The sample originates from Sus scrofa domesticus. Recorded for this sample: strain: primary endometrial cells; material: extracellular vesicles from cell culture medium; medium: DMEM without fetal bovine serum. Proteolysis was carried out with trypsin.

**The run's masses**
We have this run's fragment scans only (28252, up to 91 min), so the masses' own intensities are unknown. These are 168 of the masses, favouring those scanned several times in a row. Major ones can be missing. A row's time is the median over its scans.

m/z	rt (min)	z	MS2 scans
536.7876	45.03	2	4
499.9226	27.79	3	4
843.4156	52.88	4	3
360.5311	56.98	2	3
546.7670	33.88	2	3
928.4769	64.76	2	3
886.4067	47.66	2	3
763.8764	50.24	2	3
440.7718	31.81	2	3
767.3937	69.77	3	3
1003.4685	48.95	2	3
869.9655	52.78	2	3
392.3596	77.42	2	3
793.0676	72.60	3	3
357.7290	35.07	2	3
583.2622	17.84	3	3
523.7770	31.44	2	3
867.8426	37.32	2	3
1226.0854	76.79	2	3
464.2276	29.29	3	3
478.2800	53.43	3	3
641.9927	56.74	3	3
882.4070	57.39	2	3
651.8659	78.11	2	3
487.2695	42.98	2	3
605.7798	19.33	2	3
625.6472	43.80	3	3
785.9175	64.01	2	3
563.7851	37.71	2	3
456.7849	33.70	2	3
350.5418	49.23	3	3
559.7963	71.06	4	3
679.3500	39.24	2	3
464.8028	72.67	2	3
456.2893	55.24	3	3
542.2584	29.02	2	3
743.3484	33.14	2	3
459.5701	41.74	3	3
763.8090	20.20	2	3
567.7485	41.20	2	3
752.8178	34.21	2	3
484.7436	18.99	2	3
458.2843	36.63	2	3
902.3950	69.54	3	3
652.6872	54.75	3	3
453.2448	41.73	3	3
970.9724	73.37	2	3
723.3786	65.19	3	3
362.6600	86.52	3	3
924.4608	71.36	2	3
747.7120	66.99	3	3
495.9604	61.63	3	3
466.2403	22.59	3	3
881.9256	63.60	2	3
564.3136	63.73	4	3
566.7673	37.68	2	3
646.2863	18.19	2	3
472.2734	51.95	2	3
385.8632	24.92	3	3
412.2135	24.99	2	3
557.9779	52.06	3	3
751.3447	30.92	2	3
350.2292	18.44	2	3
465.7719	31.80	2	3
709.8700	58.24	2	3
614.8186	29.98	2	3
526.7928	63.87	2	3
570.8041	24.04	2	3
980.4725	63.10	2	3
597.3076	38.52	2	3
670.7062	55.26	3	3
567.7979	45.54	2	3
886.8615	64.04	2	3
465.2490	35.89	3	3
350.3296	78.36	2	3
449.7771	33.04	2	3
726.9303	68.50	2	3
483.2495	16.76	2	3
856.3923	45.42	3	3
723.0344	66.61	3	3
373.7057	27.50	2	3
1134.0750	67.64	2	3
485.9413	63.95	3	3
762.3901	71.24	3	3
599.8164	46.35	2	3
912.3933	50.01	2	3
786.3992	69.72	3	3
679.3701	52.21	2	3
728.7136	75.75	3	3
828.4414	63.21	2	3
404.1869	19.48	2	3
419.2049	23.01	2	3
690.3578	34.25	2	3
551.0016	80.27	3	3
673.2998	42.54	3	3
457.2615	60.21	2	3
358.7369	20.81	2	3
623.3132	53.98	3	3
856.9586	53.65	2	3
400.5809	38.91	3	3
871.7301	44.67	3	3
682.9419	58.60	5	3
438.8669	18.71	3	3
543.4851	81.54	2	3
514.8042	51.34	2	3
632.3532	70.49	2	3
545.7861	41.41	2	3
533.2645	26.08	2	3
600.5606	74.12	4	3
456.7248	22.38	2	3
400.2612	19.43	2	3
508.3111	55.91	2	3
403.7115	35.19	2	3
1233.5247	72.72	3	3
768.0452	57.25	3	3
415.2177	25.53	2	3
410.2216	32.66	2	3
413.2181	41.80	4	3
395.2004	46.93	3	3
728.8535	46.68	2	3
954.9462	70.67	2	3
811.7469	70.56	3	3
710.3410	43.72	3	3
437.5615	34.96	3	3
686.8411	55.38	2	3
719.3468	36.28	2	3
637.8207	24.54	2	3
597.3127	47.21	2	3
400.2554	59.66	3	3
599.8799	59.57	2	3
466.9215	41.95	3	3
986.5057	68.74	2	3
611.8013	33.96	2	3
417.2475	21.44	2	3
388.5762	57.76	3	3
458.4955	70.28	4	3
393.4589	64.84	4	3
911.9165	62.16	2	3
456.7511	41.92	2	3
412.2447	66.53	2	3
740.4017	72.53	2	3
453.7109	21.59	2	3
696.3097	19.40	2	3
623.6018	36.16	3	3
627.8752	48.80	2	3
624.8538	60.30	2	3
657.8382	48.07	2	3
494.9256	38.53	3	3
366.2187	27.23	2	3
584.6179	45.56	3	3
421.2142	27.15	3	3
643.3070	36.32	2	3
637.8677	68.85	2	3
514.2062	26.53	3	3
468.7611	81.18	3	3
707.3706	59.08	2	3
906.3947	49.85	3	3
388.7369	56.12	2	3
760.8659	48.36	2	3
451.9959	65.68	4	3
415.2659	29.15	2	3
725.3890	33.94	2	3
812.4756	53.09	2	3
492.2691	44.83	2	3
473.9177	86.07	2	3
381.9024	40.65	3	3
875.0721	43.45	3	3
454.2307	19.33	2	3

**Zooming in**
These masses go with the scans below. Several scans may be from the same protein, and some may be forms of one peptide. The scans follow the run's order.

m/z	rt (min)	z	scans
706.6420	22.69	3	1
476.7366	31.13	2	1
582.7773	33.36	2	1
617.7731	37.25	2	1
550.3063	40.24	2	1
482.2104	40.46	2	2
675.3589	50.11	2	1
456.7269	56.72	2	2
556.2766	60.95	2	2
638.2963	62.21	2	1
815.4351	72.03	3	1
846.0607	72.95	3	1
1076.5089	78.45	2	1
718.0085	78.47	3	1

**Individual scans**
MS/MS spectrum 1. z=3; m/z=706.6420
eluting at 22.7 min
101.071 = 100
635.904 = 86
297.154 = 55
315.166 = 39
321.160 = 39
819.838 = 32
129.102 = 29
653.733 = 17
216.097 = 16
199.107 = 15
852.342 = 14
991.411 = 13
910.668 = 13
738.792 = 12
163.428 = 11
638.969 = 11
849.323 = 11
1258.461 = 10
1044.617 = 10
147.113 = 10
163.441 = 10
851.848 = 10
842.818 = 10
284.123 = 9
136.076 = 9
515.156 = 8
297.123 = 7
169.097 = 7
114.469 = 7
Labelled peaks:
147.11  y1 +K
321.16  y2 +C[+71.0371]
991.41  y8
738.79  y13^2
851.85  y15^2 +PE
315.17  b3 +VSQ
129.10  y1-H2O
169.10  b2-H2O
297.15  b3-H2O
284.12  internal PEG
101.07  Q immonium
852.34  y15^2+i
Candidates, best first:
1. VSQVPEGPESDHSNM[+15.9949]GQC[+71.0371]K with an M+2 precursor, probability 85%

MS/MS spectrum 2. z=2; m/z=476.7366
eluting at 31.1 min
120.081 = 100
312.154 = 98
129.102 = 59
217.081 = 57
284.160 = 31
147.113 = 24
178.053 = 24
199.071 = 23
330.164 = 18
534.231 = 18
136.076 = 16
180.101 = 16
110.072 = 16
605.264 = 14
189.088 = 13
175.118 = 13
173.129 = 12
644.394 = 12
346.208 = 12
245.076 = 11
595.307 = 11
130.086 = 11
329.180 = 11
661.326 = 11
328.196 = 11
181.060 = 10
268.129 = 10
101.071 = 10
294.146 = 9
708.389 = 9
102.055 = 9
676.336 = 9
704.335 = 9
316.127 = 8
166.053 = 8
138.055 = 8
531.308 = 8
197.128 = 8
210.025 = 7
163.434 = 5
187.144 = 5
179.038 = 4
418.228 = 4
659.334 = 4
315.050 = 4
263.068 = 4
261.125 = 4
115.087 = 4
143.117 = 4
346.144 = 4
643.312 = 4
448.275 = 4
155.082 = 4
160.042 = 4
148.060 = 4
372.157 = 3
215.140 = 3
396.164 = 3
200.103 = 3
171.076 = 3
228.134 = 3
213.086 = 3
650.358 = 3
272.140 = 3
Labelled peaks:
147.11  y1 +K
448.28  y4 +TSL
595.31  y5 +M[Oxidation]
708.39  y6 +I
245.08  b2 +DE
129.10  y1-H2O
130.09  y1-NH3
531.31  y5-CH4SO
644.39  y6-CH4SO
217.08  a2
330.16  a3
102.06  E immonium
Candidates, best first:
1. DEIM[Oxidation]TSLK, probability 70%

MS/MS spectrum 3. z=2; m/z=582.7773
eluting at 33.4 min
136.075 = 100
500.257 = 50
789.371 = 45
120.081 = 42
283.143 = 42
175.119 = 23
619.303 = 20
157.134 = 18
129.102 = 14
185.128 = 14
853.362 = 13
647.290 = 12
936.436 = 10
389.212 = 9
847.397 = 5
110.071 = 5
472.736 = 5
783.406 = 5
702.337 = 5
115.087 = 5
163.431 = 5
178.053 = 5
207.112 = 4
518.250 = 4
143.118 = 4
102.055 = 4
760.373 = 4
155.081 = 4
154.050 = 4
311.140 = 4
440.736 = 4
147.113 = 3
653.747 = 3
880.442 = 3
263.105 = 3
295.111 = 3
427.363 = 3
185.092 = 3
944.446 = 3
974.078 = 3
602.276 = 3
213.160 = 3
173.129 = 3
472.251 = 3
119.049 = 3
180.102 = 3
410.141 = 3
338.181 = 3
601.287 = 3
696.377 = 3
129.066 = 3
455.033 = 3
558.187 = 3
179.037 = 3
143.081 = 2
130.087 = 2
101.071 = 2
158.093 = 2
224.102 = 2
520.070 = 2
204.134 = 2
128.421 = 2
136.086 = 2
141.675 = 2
Labelled peaks:
175.12  y1 +R
500.26  y5
647.29  y6 +M[Oxidation]
760.37  y7 +L
847.40  y8 +S
944.45  y9 +P
472.74  y9^2
158.09  y1-NH3
696.38  y7-CH4SO
783.41  y8-CH4SO
440.74  y9-CH4SO^2
136.08  Y immonium
Candidates, best first:
1. YGPSLM[Oxidation]PGGNR, probability 80%

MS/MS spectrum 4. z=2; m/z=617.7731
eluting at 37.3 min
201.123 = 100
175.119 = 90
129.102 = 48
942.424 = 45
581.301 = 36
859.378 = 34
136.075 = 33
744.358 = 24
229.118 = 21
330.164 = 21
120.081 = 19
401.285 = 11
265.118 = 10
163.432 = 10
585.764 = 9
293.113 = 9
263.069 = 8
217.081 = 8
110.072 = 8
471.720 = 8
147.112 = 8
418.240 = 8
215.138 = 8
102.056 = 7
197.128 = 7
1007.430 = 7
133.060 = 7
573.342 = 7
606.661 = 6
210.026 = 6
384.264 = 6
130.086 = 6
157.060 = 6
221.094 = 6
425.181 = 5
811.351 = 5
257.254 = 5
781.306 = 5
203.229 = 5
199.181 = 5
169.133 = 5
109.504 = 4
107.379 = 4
Labelled peaks:
175.12  y1 +R
418.24  y3 +KD
581.30  y4 +Y
744.36  y5 +Y
859.38  y6 +D
229.12  b2 +DI
942.42  y7-CH4SO
201.12  a2
263.07  internal M[Oxidation]D
136.08  Y immonium
Candidates, best first:
1. DIM[Oxidation]DYYKDR, probability 99%

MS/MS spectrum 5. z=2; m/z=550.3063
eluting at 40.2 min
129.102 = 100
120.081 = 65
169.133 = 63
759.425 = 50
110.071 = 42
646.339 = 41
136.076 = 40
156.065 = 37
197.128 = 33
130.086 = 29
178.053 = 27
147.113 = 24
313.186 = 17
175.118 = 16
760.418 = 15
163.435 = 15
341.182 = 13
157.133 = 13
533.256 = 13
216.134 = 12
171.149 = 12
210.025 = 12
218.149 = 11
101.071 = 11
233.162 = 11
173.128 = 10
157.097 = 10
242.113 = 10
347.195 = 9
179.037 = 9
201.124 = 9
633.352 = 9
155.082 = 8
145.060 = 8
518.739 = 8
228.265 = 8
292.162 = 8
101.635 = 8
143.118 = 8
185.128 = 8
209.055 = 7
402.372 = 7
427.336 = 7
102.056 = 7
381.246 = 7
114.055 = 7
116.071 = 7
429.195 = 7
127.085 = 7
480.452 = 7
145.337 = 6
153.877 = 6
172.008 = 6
Labelled peaks:
147.11  y1 +K
218.15  y2 +A
347.20  y3 +E
533.26  y5 +AD
646.34  y6 +L
759.43  y7 +I
145.06  b2 +SG
242.11  b3 +P
341.18  b4 +V
129.10  y1-H2O
130.09  y1-NH3
201.12  y2-NH3
313.19  a4
429.20  internal LADE
102.06  E immonium
Candidates, best first:
1. SGPVILADEAK, probability 99%

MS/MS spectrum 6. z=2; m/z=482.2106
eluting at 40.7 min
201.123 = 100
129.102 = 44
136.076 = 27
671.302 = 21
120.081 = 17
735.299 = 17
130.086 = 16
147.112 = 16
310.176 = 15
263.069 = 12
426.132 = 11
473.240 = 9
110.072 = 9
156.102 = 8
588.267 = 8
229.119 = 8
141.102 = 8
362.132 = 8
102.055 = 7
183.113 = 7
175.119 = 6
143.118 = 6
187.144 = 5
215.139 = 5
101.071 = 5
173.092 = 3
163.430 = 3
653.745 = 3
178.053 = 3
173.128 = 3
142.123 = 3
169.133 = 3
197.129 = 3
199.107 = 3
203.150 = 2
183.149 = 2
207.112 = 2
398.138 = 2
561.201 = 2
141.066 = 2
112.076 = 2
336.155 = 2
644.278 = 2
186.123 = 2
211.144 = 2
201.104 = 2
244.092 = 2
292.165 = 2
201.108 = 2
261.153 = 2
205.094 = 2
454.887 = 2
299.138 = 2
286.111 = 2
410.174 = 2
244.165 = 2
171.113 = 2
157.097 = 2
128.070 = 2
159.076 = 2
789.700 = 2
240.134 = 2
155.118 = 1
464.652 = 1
Compared with scan 4, this peptide measures about 271.12 Da lighter. The peaks in common include scan 4's b2. Shifted by that mass: scan 4's y3 to 147.11 (y1 here), y4 to 310.18 (y2 here), y5 to 473.24 (y3 here).
Labelled peaks:
147.11  y1 +K
310.18  y2 +Y
473.24  y3 +Y
588.27  y4 +D
735.30  y5 +M[Oxidation]
229.12  b2 +DI
129.10  y1-H2O
130.09  y1-NH3
292.17  y2-H2O
671.30  y5-CH4SO
201.12  a2
263.07  internal M[Oxidation]D
426.13  internal M[Oxidation]DY
136.08  Y immonium
Candidates, best first:
1. DIM[Oxidation]DYYK, probability 99%

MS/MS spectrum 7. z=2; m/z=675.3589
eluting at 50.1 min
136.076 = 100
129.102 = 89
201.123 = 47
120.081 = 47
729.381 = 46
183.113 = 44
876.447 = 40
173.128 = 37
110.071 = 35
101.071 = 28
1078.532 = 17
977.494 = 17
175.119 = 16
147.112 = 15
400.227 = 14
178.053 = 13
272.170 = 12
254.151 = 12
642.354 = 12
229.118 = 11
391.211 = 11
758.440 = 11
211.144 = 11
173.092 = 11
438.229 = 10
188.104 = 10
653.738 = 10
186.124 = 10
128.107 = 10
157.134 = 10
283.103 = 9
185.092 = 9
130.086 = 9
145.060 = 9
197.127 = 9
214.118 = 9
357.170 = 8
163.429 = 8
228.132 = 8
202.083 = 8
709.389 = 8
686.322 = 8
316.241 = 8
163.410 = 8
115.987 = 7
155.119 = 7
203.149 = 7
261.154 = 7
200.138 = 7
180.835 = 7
Labelled peaks:
175.12  y1 +R
272.17  y2 +P
400.23  y3 +Q
642.35  y5 +LE
729.38  y6 +S
876.45  y7 +F
977.49  y8 +T
201.12  b2 +VT
1078.53  b10
183.11  b2-H2O
254.15  b3-H2O
173.13  a2
101.07  Q immonium
120.08  F immonium
Candidates, best first:
1. VTATTFSLEQPR, probability 99%

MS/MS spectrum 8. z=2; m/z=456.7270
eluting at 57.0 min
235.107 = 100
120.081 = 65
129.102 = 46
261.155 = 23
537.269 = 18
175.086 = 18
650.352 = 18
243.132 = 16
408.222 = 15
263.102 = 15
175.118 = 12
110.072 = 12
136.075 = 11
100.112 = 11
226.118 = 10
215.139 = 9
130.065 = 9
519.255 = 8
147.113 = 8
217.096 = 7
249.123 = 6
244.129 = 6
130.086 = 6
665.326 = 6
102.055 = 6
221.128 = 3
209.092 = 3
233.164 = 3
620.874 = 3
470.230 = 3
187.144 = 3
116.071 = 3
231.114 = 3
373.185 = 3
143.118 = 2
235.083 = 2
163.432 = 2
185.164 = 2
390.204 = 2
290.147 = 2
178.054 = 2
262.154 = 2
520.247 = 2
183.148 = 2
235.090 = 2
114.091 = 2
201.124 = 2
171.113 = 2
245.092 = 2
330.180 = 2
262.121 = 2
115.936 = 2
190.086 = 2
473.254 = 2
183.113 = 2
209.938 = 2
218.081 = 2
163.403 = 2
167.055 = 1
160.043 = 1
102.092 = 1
Labelled peaks:
147.11  y1 +K
261.16  y2 +N
408.22  y3 +F
537.27  y4 +E
650.35  y5 +I
263.10  b2 +DF
129.10  y1-H2O
130.09  y1-NH3
244.13  y2-NH3
519.26  y4-H2O
520.25  y4-NH3
390.20  y6-H2O^2
245.09  b2-H2O
235.11  a2
215.14  internal IE-CO
243.13  internal IE
262.12  internal FN
102.06  E immonium
120.08  F immonium
Candidates, best first:
1. DFIEFNK, probability 99%

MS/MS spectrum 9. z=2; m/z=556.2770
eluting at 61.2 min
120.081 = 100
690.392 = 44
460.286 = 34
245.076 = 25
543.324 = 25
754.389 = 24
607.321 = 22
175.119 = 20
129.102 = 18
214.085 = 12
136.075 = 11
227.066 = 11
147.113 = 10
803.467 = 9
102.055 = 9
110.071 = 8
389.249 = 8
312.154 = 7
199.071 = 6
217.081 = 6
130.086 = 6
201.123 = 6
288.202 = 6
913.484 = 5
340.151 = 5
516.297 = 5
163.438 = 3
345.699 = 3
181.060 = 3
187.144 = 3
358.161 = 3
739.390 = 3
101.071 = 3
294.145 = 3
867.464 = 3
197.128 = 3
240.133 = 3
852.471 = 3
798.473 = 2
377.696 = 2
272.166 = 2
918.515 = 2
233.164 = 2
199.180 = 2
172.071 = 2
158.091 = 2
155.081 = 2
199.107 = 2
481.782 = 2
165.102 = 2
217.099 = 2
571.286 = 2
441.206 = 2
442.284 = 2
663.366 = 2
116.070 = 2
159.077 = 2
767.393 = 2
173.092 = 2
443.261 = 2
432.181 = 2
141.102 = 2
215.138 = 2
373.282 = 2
Labelled peaks:
175.12  y1 +R
288.20  y2 +L
389.25  y3 +T
460.29  y4 +A
607.32  y5 +M[Oxidation]
754.39  y6 +F
377.70  y6^2
867.46  y7 +I
245.08  b2 +ED
358.16  b3 +I
158.09  y1-NH3
443.26  y4-NH3
543.32  y5-CH4SO
690.39  y6-CH4SO
345.70  y6-CH4SO^2
227.07  b2-H2O
340.15  b3-H2O
102.06  a1
217.08  a2
155.08  internal AT-H2O
173.09  internal AT
187.14  internal TL-CO
197.13  internal TL-H2O
215.14  internal TL
120.08  F immonium
Candidates, best first:
1. EDIFM[Oxidation]ATLR, probability 99%

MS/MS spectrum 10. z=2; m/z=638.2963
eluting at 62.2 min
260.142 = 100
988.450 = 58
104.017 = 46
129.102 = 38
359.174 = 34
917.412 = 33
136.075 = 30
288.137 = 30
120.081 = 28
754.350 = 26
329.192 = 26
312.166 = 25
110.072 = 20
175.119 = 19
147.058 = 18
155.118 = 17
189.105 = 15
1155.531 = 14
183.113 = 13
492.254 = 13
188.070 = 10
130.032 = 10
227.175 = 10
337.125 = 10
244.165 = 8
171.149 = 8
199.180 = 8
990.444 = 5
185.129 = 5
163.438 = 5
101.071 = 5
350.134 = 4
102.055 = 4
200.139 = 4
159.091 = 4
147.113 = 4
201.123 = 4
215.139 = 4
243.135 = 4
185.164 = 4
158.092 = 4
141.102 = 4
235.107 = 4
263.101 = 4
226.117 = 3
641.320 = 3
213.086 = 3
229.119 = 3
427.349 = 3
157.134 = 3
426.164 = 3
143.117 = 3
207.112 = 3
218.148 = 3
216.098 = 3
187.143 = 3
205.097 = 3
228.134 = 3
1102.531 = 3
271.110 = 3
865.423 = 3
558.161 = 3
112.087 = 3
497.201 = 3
Labelled peaks:
175.12  y1 +R
329.19  y3 +PG
492.25  y4 +Y
754.35  y6 +DF
917.41  y7 +Y
988.45  y8 +A
288.14  b2 +C[+71.0371]L
359.17  b3 +A
158.09  y1-NH3
312.17  y3-NH3
147.06  a1
260.14  a2
157.13  internal LA-CO
185.13  internal LA
207.11  internal AY-CO
235.11  internal AY
263.10  internal DF
350.13  internal AYD
426.16  internal YDF
497.20  internal AYDF
112.09  R-NH3 immonium
120.08  F immonium
136.08  Y immonium
Candidates, best first:
1. C[+71.0371]LAYDFYPGR, probability 90%

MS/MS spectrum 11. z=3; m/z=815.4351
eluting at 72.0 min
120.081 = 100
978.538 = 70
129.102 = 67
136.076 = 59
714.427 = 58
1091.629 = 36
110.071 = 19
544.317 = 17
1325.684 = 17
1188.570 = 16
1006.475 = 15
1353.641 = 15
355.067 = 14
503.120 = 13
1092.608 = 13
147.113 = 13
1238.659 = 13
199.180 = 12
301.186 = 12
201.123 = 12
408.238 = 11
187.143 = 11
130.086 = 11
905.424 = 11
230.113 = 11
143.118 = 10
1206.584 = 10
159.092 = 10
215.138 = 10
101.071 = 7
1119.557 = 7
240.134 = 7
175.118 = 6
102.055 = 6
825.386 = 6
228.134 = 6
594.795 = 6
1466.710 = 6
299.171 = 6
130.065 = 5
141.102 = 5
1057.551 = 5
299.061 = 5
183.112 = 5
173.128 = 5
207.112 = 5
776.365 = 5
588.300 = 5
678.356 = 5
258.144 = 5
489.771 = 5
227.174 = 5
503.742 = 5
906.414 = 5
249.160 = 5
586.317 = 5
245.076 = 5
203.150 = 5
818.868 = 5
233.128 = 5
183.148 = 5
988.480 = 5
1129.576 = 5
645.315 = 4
Labelled peaks:
147.11  y1 +K
301.19  y3 +PG
544.32  y5 +SR
714.43  y7 +GL
408.24  y8^2 +T
978.54  y9 +Y
489.77  y9^2
1091.63  y10 +L
258.14  b2 +KE
588.30  b5 +TQT
645.32  b6 +G
905.42  b8 +PY
1006.48  b9 +T
503.74  b9^2
1119.56  b10 +L
1206.58  b11 +S
129.10  y1-H2O
130.09  y1-NH3
240.13  b2-H2O
988.48  b9-H2O
1188.57  b11-H2O
594.80  b11-H2O^2
173.13  internal LS-CO
183.11  internal LS-H2O
187.14  internal TL-CO
201.12  internal LS
215.14  internal TL
230.11  internal TQ
101.07  Q immonium
102.06  E immonium
120.08  F immonium
136.08  Y immonium
Candidates, best first:
1. KETQTGPYTLSFLYTGLSRPGK, probability 99%

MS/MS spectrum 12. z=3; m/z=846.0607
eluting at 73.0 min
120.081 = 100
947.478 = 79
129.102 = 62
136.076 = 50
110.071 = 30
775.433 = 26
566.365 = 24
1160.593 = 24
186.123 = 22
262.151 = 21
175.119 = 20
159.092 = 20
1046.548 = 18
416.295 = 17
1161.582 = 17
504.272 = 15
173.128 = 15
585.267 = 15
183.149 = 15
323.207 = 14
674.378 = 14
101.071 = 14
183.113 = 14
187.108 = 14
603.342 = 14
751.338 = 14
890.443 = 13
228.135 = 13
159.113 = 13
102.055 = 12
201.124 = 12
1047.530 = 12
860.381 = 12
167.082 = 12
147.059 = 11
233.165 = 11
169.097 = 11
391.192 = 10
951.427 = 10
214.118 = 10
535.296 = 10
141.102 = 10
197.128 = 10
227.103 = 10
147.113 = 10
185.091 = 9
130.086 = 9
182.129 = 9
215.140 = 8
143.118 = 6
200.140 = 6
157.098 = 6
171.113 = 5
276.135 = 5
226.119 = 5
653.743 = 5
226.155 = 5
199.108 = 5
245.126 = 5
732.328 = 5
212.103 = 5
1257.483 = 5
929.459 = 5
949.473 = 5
Labelled peaks:
175.12  y1 +R
262.15  y2 +S
391.19  y3 +E
504.27  y4 +L
603.34  y5 +V
674.38  y6 +A
775.43  y7 +T
890.44  y8 +D
947.48  y9 +G
1046.55  y10 +V
1160.59  y11 +N
245.13  y2-NH3
929.46  y9-H2O
1257.48  b12-H2O
102.06  E immonium
110.07  H immonium
120.08  F immonium
Candidates, best first:
1. GSGFFM[Oxidation]HFSSSSVNVGDTAVLESR with an M+2 precursor, probability 85%

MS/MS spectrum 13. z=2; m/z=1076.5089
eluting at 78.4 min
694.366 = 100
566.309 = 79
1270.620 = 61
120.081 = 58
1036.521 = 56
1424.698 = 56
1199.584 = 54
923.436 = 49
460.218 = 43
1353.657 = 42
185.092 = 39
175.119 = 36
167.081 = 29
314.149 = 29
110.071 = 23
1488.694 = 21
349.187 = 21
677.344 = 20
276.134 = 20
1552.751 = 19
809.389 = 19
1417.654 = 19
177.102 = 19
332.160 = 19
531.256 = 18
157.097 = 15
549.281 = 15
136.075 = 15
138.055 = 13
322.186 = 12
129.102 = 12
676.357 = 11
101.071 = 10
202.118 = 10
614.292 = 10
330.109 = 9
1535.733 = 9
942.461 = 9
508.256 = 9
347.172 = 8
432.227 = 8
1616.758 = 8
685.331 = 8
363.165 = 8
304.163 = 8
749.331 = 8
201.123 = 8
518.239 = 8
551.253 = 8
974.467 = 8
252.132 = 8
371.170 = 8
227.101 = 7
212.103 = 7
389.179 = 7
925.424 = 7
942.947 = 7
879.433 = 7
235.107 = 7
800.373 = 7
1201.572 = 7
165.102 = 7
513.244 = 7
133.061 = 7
Labelled peaks:
175.12  y1 +R
322.19  y2 +F
566.31  y4 +PF
694.37  y5 +Q
809.39  y6 +D
923.44  y7 +N
1036.52  y8 +L
1199.58  y9 +Y
1270.62  y10 +A
1417.65  y11 +M[Oxidation]
1488.69  y12 +A
1616.76  y13 +Q
389.18  b4
549.28  y4-NH3
677.34  y5-NH3
1353.66  y11-CH4SO
1424.70  y12-CH4SO
1552.75  y13-CH4SO
800.37  y13-NH3^2
371.17  b4-H2O
518.24  b5-H2O
177.10  a2
157.10  internal PS-CO
167.08  internal PS-H2O
185.09  internal PS
235.11  internal SF
276.13  internal FQ
314.15  internal FPS-H2O
332.16  internal FPS
347.17  internal FQA
363.17  internal SFQ
460.22  internal PSFQ
531.26  internal PSFQA
101.07  Q immonium
120.08  F immonium
136.08  Y immonium
Candidates, best first:
1. GFPSFQAM[Oxidation]AYLNDQPFFR, probability 90%

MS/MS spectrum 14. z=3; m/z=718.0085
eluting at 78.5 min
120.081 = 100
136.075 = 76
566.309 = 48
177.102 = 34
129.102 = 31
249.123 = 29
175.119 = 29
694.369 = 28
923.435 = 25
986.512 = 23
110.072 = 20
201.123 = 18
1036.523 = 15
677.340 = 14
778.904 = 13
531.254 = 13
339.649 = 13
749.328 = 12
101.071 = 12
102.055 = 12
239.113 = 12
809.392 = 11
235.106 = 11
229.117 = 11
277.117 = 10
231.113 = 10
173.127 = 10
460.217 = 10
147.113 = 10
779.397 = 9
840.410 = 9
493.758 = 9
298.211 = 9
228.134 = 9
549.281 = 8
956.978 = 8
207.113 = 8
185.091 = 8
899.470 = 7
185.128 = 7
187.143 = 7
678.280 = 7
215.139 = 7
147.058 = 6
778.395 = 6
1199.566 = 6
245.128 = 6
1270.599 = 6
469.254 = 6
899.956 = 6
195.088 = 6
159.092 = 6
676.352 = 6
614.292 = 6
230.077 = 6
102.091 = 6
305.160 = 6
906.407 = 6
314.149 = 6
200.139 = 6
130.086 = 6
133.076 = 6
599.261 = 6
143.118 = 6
The same neutral mass as scan 13, at another charge and at about the same time. Shared peaks include scan 13's y1, y4, y5, y6, y7, y8 and y9.
Labelled peaks:
175.12  y1 +R
469.25  y3 +FF
566.31  y4 +P
694.37  y5 +Q
809.39  y6 +D
923.44  y7 +N
1036.52  y8 +L
1199.57  y9 +Y
305.16  y2-NH3
549.28  y4-NH3
677.34  y5-NH3
906.41  y7-NH3
177.10  a2
185.09  internal PS
200.14  internal LN-CO
207.11  internal SF-CO
228.13  internal LN
230.08  internal ND
235.11  internal SF
245.13  internal FP
460.22  internal PSFQ
531.25  internal PSFQA
101.07  Q immonium
120.08  F immonium
136.08  Y immonium
Candidates, best first:
1. GFPSFQAM[Oxidation]AYLNDQPFFR, probability 90%

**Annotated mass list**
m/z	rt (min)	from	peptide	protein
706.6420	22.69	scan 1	VSQVPEGPESDHSNM[+15.9949]GQC[+71.0371]K with an M+2 precursor	MEP1B
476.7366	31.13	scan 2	DEIM[Oxidation]TSLK (uncertain)	COL3A1, if the peptide is right
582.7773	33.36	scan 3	YGPSLM[Oxidation]PGGNR (uncertain)	6-phosphogluconate dehydrogenase, decarboxylating (A0A8D0T0X3), if the peptide is right
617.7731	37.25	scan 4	DIM[Oxidation]DYYKDR	Zinc-alpha-2-glycoprotein (A0A8D0QS47)
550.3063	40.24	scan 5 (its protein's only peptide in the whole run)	SGPVILADEAK	ARFIP1 (rests on one peptide)
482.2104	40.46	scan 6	DIM[Oxidation]DYYK	Zinc-alpha-2-glycoprotein (A0A8D0QS47)
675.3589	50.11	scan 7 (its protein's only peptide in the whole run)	VTATTFSLEQPR	UPK3B (rests on one peptide)
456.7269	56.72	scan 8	DFIEFNK	Zinc-alpha-2-glycoprotein (A0A8D0QS47)
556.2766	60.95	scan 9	EDIFM[Oxidation]ATLR	Zinc-alpha-2-glycoprotein (A0A8D0QS47)
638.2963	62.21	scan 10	C[+71.0371]LAYDFYPGR	Zinc-alpha-2-glycoprotein (A0A8D0QS47)
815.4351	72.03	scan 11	KETQTGPYTLSFLYTGLSRPGK	Zinc-alpha-2-glycoprotein (A0A8D0QS47)
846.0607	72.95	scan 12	GSGFFM[Oxidation]HFSSSSVNVGDTAVLESR with an M+2 precursor	MEP1B
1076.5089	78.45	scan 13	GFPSFQAM[Oxidation]AYLNDQPFFR	Zinc-alpha-2-glycoprotein (A0A8D0QS47)
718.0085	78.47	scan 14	GFPSFQAM[Oxidation]AYLNDQPFFR	Zinc-alpha-2-glycoprotein (A0A8D0QS47)

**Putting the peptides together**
- Scans 1 and 12: 2 peptides of Meprin A subunit (MEP1B, A0A8D0MQI0). These scans cover residues 288-330 of its 701 residues.
- Scans 4, 6, 8, 9, 10, 11, 13 and 14: 7 peptides of Zinc-alpha-2-glycoprotein (A0A8D0QS47). These scans cover residues 21-60, 94-111, 143-149 and 225-234 of its 312 residues.